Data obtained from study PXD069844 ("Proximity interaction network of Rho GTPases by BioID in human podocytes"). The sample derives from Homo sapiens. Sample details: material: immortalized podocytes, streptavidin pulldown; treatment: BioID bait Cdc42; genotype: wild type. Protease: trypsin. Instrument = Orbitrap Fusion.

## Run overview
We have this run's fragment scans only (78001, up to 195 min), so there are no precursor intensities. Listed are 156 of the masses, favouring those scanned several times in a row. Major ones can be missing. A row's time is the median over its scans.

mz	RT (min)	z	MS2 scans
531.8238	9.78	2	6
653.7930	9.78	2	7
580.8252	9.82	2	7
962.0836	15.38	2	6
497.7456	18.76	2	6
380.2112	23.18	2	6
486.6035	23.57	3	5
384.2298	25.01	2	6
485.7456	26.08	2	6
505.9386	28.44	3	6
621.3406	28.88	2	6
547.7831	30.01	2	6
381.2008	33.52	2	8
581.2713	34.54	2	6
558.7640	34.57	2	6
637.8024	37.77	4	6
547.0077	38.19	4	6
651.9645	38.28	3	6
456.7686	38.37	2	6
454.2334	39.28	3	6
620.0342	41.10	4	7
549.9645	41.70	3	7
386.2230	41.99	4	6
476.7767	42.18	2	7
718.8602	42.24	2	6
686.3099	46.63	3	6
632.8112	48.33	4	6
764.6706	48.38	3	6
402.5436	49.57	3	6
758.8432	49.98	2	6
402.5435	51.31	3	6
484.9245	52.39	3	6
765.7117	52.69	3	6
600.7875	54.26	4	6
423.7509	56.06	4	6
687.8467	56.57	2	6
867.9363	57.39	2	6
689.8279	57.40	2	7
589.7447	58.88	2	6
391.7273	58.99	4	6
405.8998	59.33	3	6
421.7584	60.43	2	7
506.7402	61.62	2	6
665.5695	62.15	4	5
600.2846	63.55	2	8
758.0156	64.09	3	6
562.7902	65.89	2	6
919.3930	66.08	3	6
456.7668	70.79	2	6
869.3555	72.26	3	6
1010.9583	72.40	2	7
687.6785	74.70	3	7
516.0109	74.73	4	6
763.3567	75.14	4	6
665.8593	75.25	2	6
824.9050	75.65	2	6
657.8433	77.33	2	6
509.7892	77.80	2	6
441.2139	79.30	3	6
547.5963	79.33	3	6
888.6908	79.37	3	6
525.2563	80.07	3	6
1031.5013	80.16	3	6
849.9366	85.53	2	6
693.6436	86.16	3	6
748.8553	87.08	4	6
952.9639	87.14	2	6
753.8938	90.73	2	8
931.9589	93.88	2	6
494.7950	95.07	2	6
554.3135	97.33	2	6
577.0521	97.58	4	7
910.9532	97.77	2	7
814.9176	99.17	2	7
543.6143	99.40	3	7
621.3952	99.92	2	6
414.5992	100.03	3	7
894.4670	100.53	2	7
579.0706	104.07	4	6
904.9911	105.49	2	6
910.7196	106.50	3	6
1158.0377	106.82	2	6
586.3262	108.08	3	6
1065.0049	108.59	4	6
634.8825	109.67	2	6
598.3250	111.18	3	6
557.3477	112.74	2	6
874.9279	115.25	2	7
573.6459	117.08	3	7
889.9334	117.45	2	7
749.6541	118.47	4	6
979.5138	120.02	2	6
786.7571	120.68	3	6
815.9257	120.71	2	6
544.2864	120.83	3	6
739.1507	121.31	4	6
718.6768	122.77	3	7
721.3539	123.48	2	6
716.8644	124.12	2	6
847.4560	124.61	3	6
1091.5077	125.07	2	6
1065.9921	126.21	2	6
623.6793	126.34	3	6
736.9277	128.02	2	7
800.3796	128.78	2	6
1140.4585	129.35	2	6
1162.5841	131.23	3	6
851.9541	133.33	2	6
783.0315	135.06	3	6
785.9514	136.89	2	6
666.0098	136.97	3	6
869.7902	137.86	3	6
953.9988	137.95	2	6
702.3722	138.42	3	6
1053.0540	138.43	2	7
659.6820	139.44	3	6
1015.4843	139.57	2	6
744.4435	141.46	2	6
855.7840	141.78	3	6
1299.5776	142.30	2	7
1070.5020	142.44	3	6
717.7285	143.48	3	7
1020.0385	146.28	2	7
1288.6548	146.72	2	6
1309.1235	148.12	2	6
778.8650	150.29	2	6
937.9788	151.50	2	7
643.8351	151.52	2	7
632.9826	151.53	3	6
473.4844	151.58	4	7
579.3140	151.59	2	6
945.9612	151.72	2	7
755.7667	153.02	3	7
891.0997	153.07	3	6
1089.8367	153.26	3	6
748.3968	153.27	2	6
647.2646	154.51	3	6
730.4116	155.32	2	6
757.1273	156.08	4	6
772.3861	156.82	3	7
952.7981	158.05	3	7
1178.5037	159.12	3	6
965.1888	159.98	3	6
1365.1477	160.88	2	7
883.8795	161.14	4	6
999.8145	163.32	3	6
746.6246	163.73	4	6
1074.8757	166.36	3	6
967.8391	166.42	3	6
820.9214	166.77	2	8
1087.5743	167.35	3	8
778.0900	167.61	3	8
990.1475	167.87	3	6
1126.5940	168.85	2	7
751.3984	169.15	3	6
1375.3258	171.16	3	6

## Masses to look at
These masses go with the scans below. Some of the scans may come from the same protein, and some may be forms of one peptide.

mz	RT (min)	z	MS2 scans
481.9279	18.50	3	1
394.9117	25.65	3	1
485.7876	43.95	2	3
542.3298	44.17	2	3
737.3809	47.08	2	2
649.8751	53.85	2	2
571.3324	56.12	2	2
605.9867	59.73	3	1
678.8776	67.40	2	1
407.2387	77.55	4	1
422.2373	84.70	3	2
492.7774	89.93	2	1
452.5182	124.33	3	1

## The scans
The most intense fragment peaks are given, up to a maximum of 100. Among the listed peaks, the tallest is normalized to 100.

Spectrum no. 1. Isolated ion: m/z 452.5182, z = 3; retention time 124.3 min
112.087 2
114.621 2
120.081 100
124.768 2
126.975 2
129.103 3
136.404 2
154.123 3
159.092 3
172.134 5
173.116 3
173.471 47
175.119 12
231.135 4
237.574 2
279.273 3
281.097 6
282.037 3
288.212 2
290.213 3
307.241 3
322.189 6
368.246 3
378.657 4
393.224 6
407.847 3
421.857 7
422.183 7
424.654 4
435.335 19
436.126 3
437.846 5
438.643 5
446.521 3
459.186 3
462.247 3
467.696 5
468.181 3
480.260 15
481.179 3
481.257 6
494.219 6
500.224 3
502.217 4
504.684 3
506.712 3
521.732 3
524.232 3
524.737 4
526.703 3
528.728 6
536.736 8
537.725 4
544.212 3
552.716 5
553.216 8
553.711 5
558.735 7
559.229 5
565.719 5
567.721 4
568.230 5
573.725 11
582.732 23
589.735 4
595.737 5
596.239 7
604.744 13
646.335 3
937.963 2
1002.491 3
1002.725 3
Best candidate: FC[Carboxymethyl]IWTESAFR, carrying a calcium ion in place of two protons (+37.947 Da) at an undetermined site
Confidence in the match: 0.90
From: Large ribosomal subunit protein uL4 (RPL4, P36578)
Labelled peaks:
m/z 112.087: imm. R-NH3
m/z 120.081: imm. F
m/z 159.092: imm. W
m/z 175.119: y1+
m/z 281.097: a2+
m/z 322.189: y2+
m/z 393.224: y3+
m/z 422.183: b3+
m/z 446.521: parent-H2O+++
m/z 459.186: y7-NH3++
m/z 462.247: y4-H2O+
m/z 467.696: y7++
m/z 480.260: y4+
m/z 524.232: y8++
m/z 524.737: y8++ isotope
m/z 595.737: y9-H2O++
m/z 596.239: y9-NH3++
m/z 604.744: y9++

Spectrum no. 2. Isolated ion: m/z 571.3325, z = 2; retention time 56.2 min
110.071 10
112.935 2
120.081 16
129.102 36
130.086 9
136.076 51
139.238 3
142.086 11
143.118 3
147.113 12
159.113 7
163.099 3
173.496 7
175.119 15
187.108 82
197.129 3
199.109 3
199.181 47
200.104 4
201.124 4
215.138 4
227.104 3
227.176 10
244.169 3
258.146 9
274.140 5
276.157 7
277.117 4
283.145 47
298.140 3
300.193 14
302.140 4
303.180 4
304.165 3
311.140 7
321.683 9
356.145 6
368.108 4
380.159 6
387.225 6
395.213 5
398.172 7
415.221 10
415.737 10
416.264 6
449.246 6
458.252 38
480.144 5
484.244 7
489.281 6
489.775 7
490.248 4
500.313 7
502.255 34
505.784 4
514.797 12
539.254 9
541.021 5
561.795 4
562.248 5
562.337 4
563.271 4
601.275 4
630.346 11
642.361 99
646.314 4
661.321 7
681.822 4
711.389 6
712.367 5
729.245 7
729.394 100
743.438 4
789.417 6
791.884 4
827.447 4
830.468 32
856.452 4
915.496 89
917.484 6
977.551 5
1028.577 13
Best candidate: ILK[Carboxymethyl]SPEIQR
Confidence in the match: 0.75
From: Large ribosomal subunit protein uL4 (RPL4, P36578), if the peptide is right
Labelled peaks:
m/z 175.119: y1+
m/z 199.109: internal-PE-CO
m/z 199.181: a2+
m/z 227.104: internal-PE
m/z 227.176: b2+
m/z 274.140: internal-K[Carboxymethyl]S
m/z 300.193: internal-LK[Carboxymethyl]
m/z 303.180: y2+
m/z 321.683: y5++
m/z 387.225: internal-LK[Carboxymethyl]S
m/z 416.264: y3+
m/z 449.246: y7-H2O++
m/z 458.252: y7++
m/z 500.313: b4+
m/z 505.784: y8-H2O++
m/z 514.797: y8++
m/z 562.337: parent-H2O++
m/z 642.361: y5+
m/z 711.389: y6-H2O+
m/z 712.367: y6-NH3+
m/z 729.394: y6+
m/z 915.496: y7+
m/z 1028.577: y8+

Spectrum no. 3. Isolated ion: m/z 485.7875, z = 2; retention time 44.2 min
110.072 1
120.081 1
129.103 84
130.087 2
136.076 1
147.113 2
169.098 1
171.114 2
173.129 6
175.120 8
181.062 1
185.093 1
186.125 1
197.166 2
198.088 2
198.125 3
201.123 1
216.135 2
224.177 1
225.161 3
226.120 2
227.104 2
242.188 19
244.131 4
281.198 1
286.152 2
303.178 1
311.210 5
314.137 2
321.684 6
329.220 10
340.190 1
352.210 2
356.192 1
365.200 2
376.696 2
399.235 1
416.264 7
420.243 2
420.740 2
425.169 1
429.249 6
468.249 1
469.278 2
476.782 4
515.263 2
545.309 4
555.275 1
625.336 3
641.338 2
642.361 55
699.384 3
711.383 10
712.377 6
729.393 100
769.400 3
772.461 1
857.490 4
Best candidate: LKSPEIQR
Confidence in the match: 0.99
From: Large ribosomal subunit protein uL4 (RPL4, P36578)
Labelled peaks:
m/z 175.120: y1+
m/z 185.093: internal-SP
m/z 198.125: internal-KS-H2O
m/z 216.135: internal-KS
m/z 224.177: b2-H2O+
m/z 225.161: b2-NH3+
m/z 227.104: internal-PE
m/z 242.188: b2+
m/z 286.152: y2-NH3+
m/z 303.178: y2+
m/z 311.210: b3-H2O+
m/z 314.137: internal-SPE
m/z 321.684: y5++
m/z 329.220: b3+
m/z 340.190: internal-PEI
m/z 356.192: y6-H2O++
m/z 365.200: y6++
m/z 399.235: y3-NH3+
m/z 416.264: y3+
m/z 420.243: y7-H2O++
m/z 420.740: y7-NH3++
m/z 429.249: y7++
m/z 468.249: internal-PEIQ
m/z 476.782: parent-H2O++
m/z 545.309: y4+
m/z 625.336: y5-NH3+
m/z 642.361: y5+
m/z 711.383: y6-H2O+
m/z 729.393: y6+
m/z 857.490: y7+

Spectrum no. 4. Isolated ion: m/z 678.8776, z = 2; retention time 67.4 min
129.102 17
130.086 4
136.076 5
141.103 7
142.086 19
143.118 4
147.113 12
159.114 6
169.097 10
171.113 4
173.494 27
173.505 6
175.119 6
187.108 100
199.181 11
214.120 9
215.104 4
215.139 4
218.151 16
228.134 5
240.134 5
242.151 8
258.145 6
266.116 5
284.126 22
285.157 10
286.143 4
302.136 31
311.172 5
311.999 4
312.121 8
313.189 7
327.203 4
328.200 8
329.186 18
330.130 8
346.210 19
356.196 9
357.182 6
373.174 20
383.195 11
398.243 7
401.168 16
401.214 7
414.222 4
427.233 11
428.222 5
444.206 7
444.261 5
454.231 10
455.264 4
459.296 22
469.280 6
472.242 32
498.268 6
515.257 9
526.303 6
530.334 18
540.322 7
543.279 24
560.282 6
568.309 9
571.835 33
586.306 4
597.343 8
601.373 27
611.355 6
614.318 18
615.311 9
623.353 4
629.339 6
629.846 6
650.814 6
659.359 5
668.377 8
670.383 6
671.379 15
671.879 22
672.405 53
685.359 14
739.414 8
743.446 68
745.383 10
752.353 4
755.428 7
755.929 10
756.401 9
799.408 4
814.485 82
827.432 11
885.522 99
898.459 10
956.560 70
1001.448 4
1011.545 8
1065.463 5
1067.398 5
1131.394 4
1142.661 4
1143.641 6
Best candidate: VDK[Carboxymethyl]AAAAAAALQAK
Confidence in the match: 0.75
From: Large ribosomal subunit protein uL4 (RPL4, P36578), if the peptide is right
Labelled peaks:
m/z 129.102: y1-H2O+
m/z 130.086: y1-NH3+
m/z 147.113: y1+
m/z 187.108: a2+
m/z 214.120: internal-AAA
m/z 215.104: b2+
m/z 218.151: y2+
m/z 242.151: internal-LQ
m/z 258.145: internal-K[Carboxymethyl]A
m/z 285.157: internal-AAAA
m/z 302.136: internal-DK[Carboxymethyl]
m/z 313.189: internal-ALQ
m/z 327.203: internal-AAAL
m/z 328.200: y7-NH3++
m/z 329.186: y3-NH3+
m/z 346.210: y3+
m/z 373.174: internal-DK[Carboxymethyl]A
m/z 383.195: b3-H2O+
m/z 414.222: b9++
m/z 454.231: b4-H2O+
m/z 459.296: y4+
m/z 472.242: b4+
m/z 530.334: y5+
m/z 543.279: b5+
m/z 571.835: y12++
m/z 601.373: y6+
m/z 614.318: b6+
m/z 629.339: y13++
m/z 629.846: y13++ isotope
m/z 672.405: y7+
m/z 685.359: b7+
m/z 743.446: y8+
m/z 756.401: b8+
m/z 814.485: y9+
m/z 827.432: b9+
m/z 885.522: y10+
m/z 898.459: b10+
m/z 956.560: y11+
m/z 1011.545: b11+
m/z 1142.661: y12+

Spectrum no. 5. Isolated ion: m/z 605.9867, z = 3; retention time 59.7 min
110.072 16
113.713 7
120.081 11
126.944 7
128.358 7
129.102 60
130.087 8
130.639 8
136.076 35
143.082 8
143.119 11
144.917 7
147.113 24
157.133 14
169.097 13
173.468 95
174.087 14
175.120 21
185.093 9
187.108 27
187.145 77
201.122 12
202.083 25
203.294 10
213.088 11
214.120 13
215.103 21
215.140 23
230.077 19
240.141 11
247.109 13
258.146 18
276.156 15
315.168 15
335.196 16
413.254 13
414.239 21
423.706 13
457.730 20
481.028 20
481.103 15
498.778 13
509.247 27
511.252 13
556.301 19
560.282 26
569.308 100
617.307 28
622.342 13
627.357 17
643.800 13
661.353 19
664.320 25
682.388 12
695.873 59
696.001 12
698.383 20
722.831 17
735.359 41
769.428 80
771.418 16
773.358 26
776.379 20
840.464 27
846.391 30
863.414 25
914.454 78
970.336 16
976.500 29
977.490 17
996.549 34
Best candidate: VDKAAAAAAALQAK[Carboxymethyl]SDEK
Confidence in the match: 0.70
From: Large ribosomal subunit protein uL4 (RPL4, P36578), if the peptide is right
Labelled peaks:
m/z 129.102: y1-H2O+
m/z 130.087: y1-NH3+
m/z 147.113: y1+
m/z 187.108: a2+
m/z 214.120: internal-AAA
m/z 215.103: b2+
m/z 258.146: y2-H2O+
m/z 276.156: y2+
m/z 315.168: internal-DKA
m/z 414.239: b4+
m/z 423.706: y7-NH3++
m/z 556.301: b6+
m/z 627.357: b7+
m/z 661.353: b14-NH3++
m/z 664.320: y5+
m/z 698.383: b8+
m/z 735.359: y6+
m/z 769.428: b9+
m/z 840.464: b10+
m/z 846.391: y7-NH3+
m/z 863.414: y7+
m/z 976.500: y8+

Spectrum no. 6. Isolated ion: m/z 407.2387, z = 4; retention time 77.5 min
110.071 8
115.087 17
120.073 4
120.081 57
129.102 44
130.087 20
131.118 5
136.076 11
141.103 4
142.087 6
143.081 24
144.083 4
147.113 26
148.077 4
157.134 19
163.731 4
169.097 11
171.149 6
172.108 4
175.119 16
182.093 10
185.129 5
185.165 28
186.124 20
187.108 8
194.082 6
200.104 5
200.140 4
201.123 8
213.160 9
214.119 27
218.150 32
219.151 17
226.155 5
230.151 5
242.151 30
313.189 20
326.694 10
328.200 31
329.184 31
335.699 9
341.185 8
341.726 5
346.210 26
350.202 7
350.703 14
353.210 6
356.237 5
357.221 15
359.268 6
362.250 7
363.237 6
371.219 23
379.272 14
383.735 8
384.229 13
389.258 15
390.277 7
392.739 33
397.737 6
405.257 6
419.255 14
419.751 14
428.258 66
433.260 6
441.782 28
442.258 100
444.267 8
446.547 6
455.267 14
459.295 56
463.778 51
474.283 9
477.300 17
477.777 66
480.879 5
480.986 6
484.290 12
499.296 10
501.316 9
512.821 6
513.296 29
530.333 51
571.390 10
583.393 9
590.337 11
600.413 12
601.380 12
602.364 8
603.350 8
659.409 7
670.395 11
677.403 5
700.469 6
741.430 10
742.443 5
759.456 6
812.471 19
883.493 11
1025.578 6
Best candidate: LRVDK[Carboxymethyl]AAAAAAALQAK
Confidence in the match: 0.75
From: Large ribosomal subunit protein uL4 (RPL4, P36578), if the peptide is right
Labelled peaks:
m/z 129.102: y1-H2O+
m/z 130.087: y1-NH3+
m/z 147.113: y1+
m/z 200.140: y2-H2O+
m/z 201.123: y2-NH3+
m/z 214.119: internal-AAA
m/z 218.150: y2+
m/z 230.151: y4++
m/z 313.189: internal-ALQ
m/z 326.694: b5-H2O++
m/z 328.200: y7-NH3++
m/z 329.184: y3-NH3+
m/z 335.699: b5++
m/z 346.210: y3+
m/z 371.219: b6++
m/z 384.229: internal-AALQ
m/z 397.737: b7-H2O++
m/z 442.258: b8++
m/z 459.295: y4+
m/z 477.777: b9++
m/z 484.290: b4+
m/z 513.296: b10++
m/z 530.333: y5+
m/z 601.380: y6+
m/z 670.395: b5+
m/z 741.430: b6+
m/z 812.471: b7+
m/z 883.493: b8+
m/z 1025.578: b10+

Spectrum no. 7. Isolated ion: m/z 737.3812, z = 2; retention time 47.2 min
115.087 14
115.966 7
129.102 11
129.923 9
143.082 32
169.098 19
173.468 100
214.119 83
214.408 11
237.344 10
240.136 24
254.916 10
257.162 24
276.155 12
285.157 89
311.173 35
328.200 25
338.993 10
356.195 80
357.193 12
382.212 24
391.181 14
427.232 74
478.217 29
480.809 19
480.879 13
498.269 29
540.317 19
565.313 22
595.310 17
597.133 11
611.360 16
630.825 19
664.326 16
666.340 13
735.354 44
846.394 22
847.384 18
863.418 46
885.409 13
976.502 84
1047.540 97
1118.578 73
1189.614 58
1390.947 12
Best candidate: AAAAAAALQAK[Carboxymethyl]SDEK
Confidence in the match: 0.75
From: Large ribosomal subunit protein uL4 (RPL4, P36578), if the peptide is right
Labelled peaks:
m/z 115.087: a2+
m/z 129.102: y1-H2O+
m/z 143.082: b2+
m/z 214.119: b3+
m/z 257.162: a4+
m/z 276.155: y2+
m/z 285.157: b4+
m/z 328.200: a5+
m/z 356.195: b5+
m/z 391.181: y3+
m/z 427.232: b6+
m/z 478.217: y4+
m/z 498.269: b7+
m/z 595.310: y11++
m/z 611.360: b8+
m/z 630.825: y12++
m/z 664.326: y5+
m/z 666.340: y13++
m/z 735.354: y6+
m/z 846.394: y7-NH3+
m/z 863.418: y7+
m/z 976.502: y8+
m/z 1047.540: y9+
m/z 1118.578: y10+
m/z 1189.614: y11+

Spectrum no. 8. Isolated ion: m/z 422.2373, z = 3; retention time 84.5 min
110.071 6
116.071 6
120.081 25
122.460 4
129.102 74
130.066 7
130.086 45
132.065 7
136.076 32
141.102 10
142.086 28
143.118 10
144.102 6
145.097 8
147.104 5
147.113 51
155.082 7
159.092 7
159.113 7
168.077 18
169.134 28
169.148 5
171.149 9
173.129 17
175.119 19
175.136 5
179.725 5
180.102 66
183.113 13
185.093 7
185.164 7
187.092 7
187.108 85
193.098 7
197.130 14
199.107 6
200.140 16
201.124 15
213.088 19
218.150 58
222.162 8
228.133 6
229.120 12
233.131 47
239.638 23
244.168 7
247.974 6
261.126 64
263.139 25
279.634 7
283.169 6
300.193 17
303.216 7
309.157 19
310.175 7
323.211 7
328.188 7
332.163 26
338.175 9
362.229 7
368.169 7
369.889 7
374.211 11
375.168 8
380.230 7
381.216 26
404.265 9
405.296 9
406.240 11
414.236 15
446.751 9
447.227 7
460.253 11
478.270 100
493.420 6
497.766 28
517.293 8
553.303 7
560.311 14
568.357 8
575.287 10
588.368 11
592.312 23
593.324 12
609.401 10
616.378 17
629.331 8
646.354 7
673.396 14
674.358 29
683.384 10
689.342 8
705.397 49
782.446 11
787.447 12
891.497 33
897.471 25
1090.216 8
Best candidate: IM[Oxidation]LK[Carboxymethyl]LNPYAK
Confidence in the match: 0.75
From: Large ribosomal subunit protein uL4 (RPL4, P36578), if the peptide is right
Labelled peaks:
m/z 129.102: y1-H2O+
m/z 130.086: y1-NH3+
m/z 136.076: imm. Y
m/z 147.113: y1+
m/z 197.130: b2-CH4SO+
m/z 200.140: y2-H2O+
m/z 201.124: y2-NH3+
m/z 218.150: y2+
m/z 233.131: a2+
m/z 239.638: y4++
m/z 261.126: b2+
m/z 332.163: internal-PYA
m/z 374.211: b3+
m/z 375.168: internal-NPY
m/z 381.216: y3+
m/z 414.236: internal-K[Carboxymethyl]LN
m/z 447.227: internal-M[Oxidation]LK[Carboxymethyl]
m/z 478.270: y4+
m/z 560.311: b4+
m/z 575.287: y5-NH3+
m/z 592.312: y5+
m/z 609.401: b5-CH4SO+
m/z 673.396: b5+
m/z 705.397: y6+
m/z 787.447: b6+
m/z 891.497: y7+

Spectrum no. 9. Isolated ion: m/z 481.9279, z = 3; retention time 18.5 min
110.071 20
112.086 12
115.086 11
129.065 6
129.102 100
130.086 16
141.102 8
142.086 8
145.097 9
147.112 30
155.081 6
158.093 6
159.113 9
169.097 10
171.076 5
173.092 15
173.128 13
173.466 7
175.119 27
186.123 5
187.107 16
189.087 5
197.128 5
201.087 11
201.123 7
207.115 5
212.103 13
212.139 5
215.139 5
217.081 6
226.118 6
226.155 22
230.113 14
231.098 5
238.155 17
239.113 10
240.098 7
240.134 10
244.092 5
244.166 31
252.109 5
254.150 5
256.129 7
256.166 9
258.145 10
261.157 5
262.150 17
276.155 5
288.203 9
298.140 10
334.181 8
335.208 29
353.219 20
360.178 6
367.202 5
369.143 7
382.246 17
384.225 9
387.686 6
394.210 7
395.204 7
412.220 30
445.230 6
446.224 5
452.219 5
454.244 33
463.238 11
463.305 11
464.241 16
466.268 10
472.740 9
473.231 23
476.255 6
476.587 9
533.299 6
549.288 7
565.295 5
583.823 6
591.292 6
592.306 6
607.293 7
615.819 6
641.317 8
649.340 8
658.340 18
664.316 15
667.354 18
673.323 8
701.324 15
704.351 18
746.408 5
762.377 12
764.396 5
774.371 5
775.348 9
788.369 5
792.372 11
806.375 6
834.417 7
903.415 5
Best candidate: KPAEKK[Carboxymethyl]PTTEEK
Confidence in the match: 0.20
Next best: KPAEK[Carboxymethyl]KPTTEEK [0.15]
From: Large ribosomal subunit protein uL4 (RPL4, P36578), if the peptide is right
Labelled peaks under the best match:
m/z 129.102: y1-H2O+
m/z 130.086: y1-NH3+
m/z 147.112: y1+
m/z 226.155: b2+
m/z 258.145: y2-H2O+
m/z 276.155: y2+
m/z 476.255: parent-NH3+++
m/z 476.587: parent-NH3+++ isotope
m/z 565.295: y9-H2O++
m/z 607.293: y5+
m/z 649.340: b11++
m/z 658.340: y11++
m/z 704.351: y6+

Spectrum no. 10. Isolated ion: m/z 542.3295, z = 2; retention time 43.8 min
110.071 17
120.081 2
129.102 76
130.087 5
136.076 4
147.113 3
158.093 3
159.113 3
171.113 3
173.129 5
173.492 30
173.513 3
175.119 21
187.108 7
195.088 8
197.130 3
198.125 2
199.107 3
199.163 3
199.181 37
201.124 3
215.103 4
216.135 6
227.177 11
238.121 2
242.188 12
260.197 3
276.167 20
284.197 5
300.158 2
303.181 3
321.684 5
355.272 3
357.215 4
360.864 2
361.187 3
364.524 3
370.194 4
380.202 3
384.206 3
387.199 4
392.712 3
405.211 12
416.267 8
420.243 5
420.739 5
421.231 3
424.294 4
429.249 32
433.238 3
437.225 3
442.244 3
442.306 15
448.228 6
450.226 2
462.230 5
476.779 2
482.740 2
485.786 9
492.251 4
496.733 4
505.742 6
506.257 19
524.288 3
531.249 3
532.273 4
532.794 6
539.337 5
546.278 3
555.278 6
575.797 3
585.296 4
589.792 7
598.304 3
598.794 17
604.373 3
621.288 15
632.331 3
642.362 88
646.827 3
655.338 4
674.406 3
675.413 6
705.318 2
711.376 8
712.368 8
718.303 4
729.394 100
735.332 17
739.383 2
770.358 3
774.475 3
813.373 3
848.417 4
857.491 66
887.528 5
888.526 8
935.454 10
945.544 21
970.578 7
Compared with scan 3, this peptide measures about 113.08 Da heavier. Recurring here: scan 3's y1+, y2+, y3+, y5+, y5++, y6+, y7+ and y7++. Moved by the same mass: that scan's b2+ to 355.272 (b3+ here), b3+ to 442.306 (b4+ here).
Best candidate: ILKSPEIQR
Confidence in the match: 0.99
From: Large ribosomal subunit protein uL4 (RPL4, P36578)
Labelled peaks:
m/z 158.093: y1-NH3+
m/z 175.119: y1+
m/z 198.125: internal-KS-H2O
m/z 199.181: a2+
m/z 216.135: internal-KS
m/z 227.177: b2+
m/z 242.188: internal-LK
m/z 303.181: y2+
m/z 321.684: y5++
m/z 355.272: b3+
m/z 416.267: y3+
m/z 420.243: y7-H2O++
m/z 420.739: y7-NH3++
m/z 424.294: b4-H2O+
m/z 429.249: y7++
m/z 442.306: b4+
m/z 476.779: y8-H2O++
m/z 485.786: y8++
m/z 642.362: y5+
m/z 711.376: y6-H2O+
m/z 712.368: y6-NH3+
m/z 729.394: y6+
m/z 857.491: y7+
m/z 970.578: y8+

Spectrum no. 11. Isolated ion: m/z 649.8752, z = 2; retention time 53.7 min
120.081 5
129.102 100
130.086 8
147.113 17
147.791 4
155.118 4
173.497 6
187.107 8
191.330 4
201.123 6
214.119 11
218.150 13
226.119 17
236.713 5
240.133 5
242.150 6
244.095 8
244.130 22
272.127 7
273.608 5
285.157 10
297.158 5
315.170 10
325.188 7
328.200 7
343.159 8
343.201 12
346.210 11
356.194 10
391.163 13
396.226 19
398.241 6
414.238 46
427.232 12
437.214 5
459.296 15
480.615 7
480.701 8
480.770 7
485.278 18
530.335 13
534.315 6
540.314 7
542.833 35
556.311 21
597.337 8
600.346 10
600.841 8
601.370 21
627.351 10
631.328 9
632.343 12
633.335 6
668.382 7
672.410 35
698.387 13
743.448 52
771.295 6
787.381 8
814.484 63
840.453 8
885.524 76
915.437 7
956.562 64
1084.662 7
Best candidate: VDKAAAAAAALQAK
Confidence in the match: 0.99
From: Large ribosomal subunit protein uL4 (RPL4, P36578)
Labelled peaks:
m/z 129.102: y1-H2O+
m/z 130.086: y1-NH3+
m/z 147.113: y1+
m/z 187.107: a2+
m/z 201.123: y2-NH3+
m/z 214.119: internal-AAA
m/z 218.150: y2+
m/z 242.150: internal-LQ
m/z 244.130: internal-DK
m/z 285.157: internal-AAAA
m/z 315.170: internal-DKA
m/z 325.188: b3-H2O+
m/z 328.200: y3-H2O+
m/z 343.201: b3+
m/z 346.210: y3+
m/z 396.226: b4-H2O+
m/z 414.238: b4+
m/z 459.296: y4+
m/z 485.278: b5+
m/z 530.335: y5+
m/z 534.315: y12-NH3++
m/z 542.833: y12++
m/z 556.311: b6+
m/z 600.346: y13++
m/z 601.370: y6+
m/z 627.351: b7+
m/z 672.410: y7+
m/z 698.387: b8+
m/z 743.448: y8+
m/z 814.484: y9+
m/z 885.524: y10+
m/z 956.562: y11+
m/z 1084.662: y12+

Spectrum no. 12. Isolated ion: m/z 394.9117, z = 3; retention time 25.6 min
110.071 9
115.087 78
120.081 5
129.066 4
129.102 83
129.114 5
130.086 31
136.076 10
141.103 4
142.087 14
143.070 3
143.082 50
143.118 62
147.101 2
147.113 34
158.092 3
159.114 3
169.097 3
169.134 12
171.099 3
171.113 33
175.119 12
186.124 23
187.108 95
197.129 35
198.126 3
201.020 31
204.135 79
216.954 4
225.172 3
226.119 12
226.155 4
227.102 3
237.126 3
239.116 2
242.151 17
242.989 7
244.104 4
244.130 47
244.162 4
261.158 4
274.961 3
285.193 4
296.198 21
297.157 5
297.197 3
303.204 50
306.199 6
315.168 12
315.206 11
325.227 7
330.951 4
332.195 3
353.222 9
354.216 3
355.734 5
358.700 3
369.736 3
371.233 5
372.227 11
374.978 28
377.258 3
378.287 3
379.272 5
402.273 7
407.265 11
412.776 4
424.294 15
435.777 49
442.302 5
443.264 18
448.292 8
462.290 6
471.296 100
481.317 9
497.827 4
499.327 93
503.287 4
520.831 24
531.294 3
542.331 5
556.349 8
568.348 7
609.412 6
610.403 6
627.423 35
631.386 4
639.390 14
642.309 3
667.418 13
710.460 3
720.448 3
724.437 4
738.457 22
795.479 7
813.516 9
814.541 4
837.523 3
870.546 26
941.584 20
Best candidate: AAVAGK[Carboxymethyl]KPVVGK
Confidence in the match: 0.75
From: Large ribosomal subunit protein uL4 (RPL4, P36578), if the peptide is right
Labelled peaks:
m/z 115.087: a2+
m/z 129.066: internal-AG
m/z 129.102: y1-H2O+
m/z 130.086: y1-NH3+
m/z 143.082: b2+
m/z 143.118: internal-AV-CO
m/z 147.113: y1+
m/z 169.134: internal-PV-CO
m/z 171.113: internal-AV
m/z 186.124: y2-H2O+
m/z 187.108: y2-NH3+
m/z 197.129: internal-PV
m/z 204.135: y2+
m/z 226.155: internal-KP
m/z 242.151: b3+
m/z 244.130: internal-GK[Carboxymethyl]
m/z 285.193: y3-H2O+
m/z 296.198: internal-PVV
m/z 303.204: y3+
m/z 315.168: internal-AGK[Carboxymethyl]
m/z 315.206: internal-K[Carboxymethyl]K
m/z 325.227: internal-KPV
m/z 353.222: internal-PVVG
m/z 371.233: y11+++
m/z 372.227: internal-GK[Carboxymethyl]K
m/z 402.273: y4+
m/z 407.265: y7++
m/z 424.294: internal-KPVV
m/z 435.777: y8++
m/z 443.264: internal-AGK[Carboxymethyl]K
m/z 471.296: y9++
m/z 499.327: y5+
m/z 520.831: y10++
m/z 556.349: y11++
m/z 610.403: y6-NH3+
m/z 627.423: y6+
m/z 813.516: y7+
m/z 870.546: y8+
m/z 941.584: y9+

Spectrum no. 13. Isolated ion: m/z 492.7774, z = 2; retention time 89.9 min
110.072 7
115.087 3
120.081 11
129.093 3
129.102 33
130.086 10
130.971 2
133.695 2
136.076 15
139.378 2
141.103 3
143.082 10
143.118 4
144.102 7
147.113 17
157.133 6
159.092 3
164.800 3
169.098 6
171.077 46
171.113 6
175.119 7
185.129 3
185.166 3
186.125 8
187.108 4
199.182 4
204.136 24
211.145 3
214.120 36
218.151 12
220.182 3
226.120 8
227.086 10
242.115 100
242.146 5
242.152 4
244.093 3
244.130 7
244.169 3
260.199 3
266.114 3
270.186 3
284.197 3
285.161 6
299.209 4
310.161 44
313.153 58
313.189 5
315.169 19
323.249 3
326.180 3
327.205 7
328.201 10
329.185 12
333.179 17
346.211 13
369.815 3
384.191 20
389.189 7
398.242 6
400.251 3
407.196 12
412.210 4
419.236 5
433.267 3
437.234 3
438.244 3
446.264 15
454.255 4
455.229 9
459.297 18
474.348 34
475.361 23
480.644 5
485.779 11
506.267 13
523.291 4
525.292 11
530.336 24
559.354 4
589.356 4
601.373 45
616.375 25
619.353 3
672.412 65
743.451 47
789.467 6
Relative to scan 11, this peptide measures about 314.20 Da lighter. Shared peaks include that scan's y1+, y2+, y3+, y4+, y5+, y6+, y7+ and y8+. Shifted by that mass: scan 11's b5+ to 171.077 (b2+ here), b6+ to 242.115 (b3+ here), b7+ to 313.153 (b4+ here), b8+ to 384.191 (b5+ here).
Best candidate: [Formyl]-AAAAAAALQAK
Confidence in the match: 0.90
From: Large ribosomal subunit protein uL4 (RPL4, P36578)
Labelled peaks:
m/z 129.102: y1-H2O+
m/z 130.086: y1-NH3+
m/z 143.082: a2+
m/z 147.113: y1+
m/z 157.133: internal-AL-CO
m/z 171.077: b2+
m/z 185.129: internal-AL
m/z 214.120: a3+
m/z 218.151: y2+
m/z 242.115: b3+
m/z 242.152: internal-LQ
m/z 285.161: a4+
m/z 313.153: b4+
m/z 313.189: internal-ALQ
m/z 327.205: internal-AAAL
m/z 328.201: y7-NH3++
m/z 329.185: y3-NH3+
m/z 346.211: y3+
m/z 384.191: b5+
m/z 455.229: b6+
m/z 459.297: y4+
m/z 530.336: y5+
m/z 601.373: y6+
m/z 672.412: y7+
m/z 743.451: y8+

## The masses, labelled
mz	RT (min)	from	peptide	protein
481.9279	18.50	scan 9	KPAEKK[Carboxymethyl]PTTEEK (only a guess)	RPL4, if the peptide is right
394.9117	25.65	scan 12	AAVAGK[Carboxymethyl]KPVVGK (uncertain)	RPL4, if the peptide is right
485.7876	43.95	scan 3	LKSPEIQR	RPL4
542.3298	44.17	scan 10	ILKSPEIQR	RPL4
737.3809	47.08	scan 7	AAAAAAALQAK[Carboxymethyl]SDEK (uncertain)	RPL4, if the peptide is right
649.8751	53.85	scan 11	VDKAAAAAAALQAK	RPL4
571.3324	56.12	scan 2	ILK[Carboxymethyl]SPEIQR (uncertain)	RPL4, if the peptide is right
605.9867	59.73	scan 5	VDKAAAAAAALQAK[Carboxymethyl]SDEK (uncertain)	RPL4, if the peptide is right
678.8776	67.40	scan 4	VDK[Carboxymethyl]AAAAAAALQAK (uncertain)	RPL4, if the peptide is right
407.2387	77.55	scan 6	LRVDK[Carboxymethyl]AAAAAAALQAK (uncertain)	RPL4, if the peptide is right
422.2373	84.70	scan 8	IM[Oxidation]LK[Carboxymethyl]LNPYAK (uncertain)	RPL4, if the peptide is right
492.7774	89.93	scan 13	[Formyl]-AAAAAAALQAK	RPL4
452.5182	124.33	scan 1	FC[Carboxymethyl]IWTESAFR with a calcium ion in place of two protons (+37.947 Da); the site is not settled	RPL4

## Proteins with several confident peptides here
- Scans 1, 3, 10, 11 and 13: 5 peptides of Large ribosomal subunit protein uL4 (RPL4, P36578). These scans cover residues 249-258, 292-300 and 351-364 of its 427 residues. Scans 2, 4, 5, 6, 7, 8, 9 and 12 may belong here too.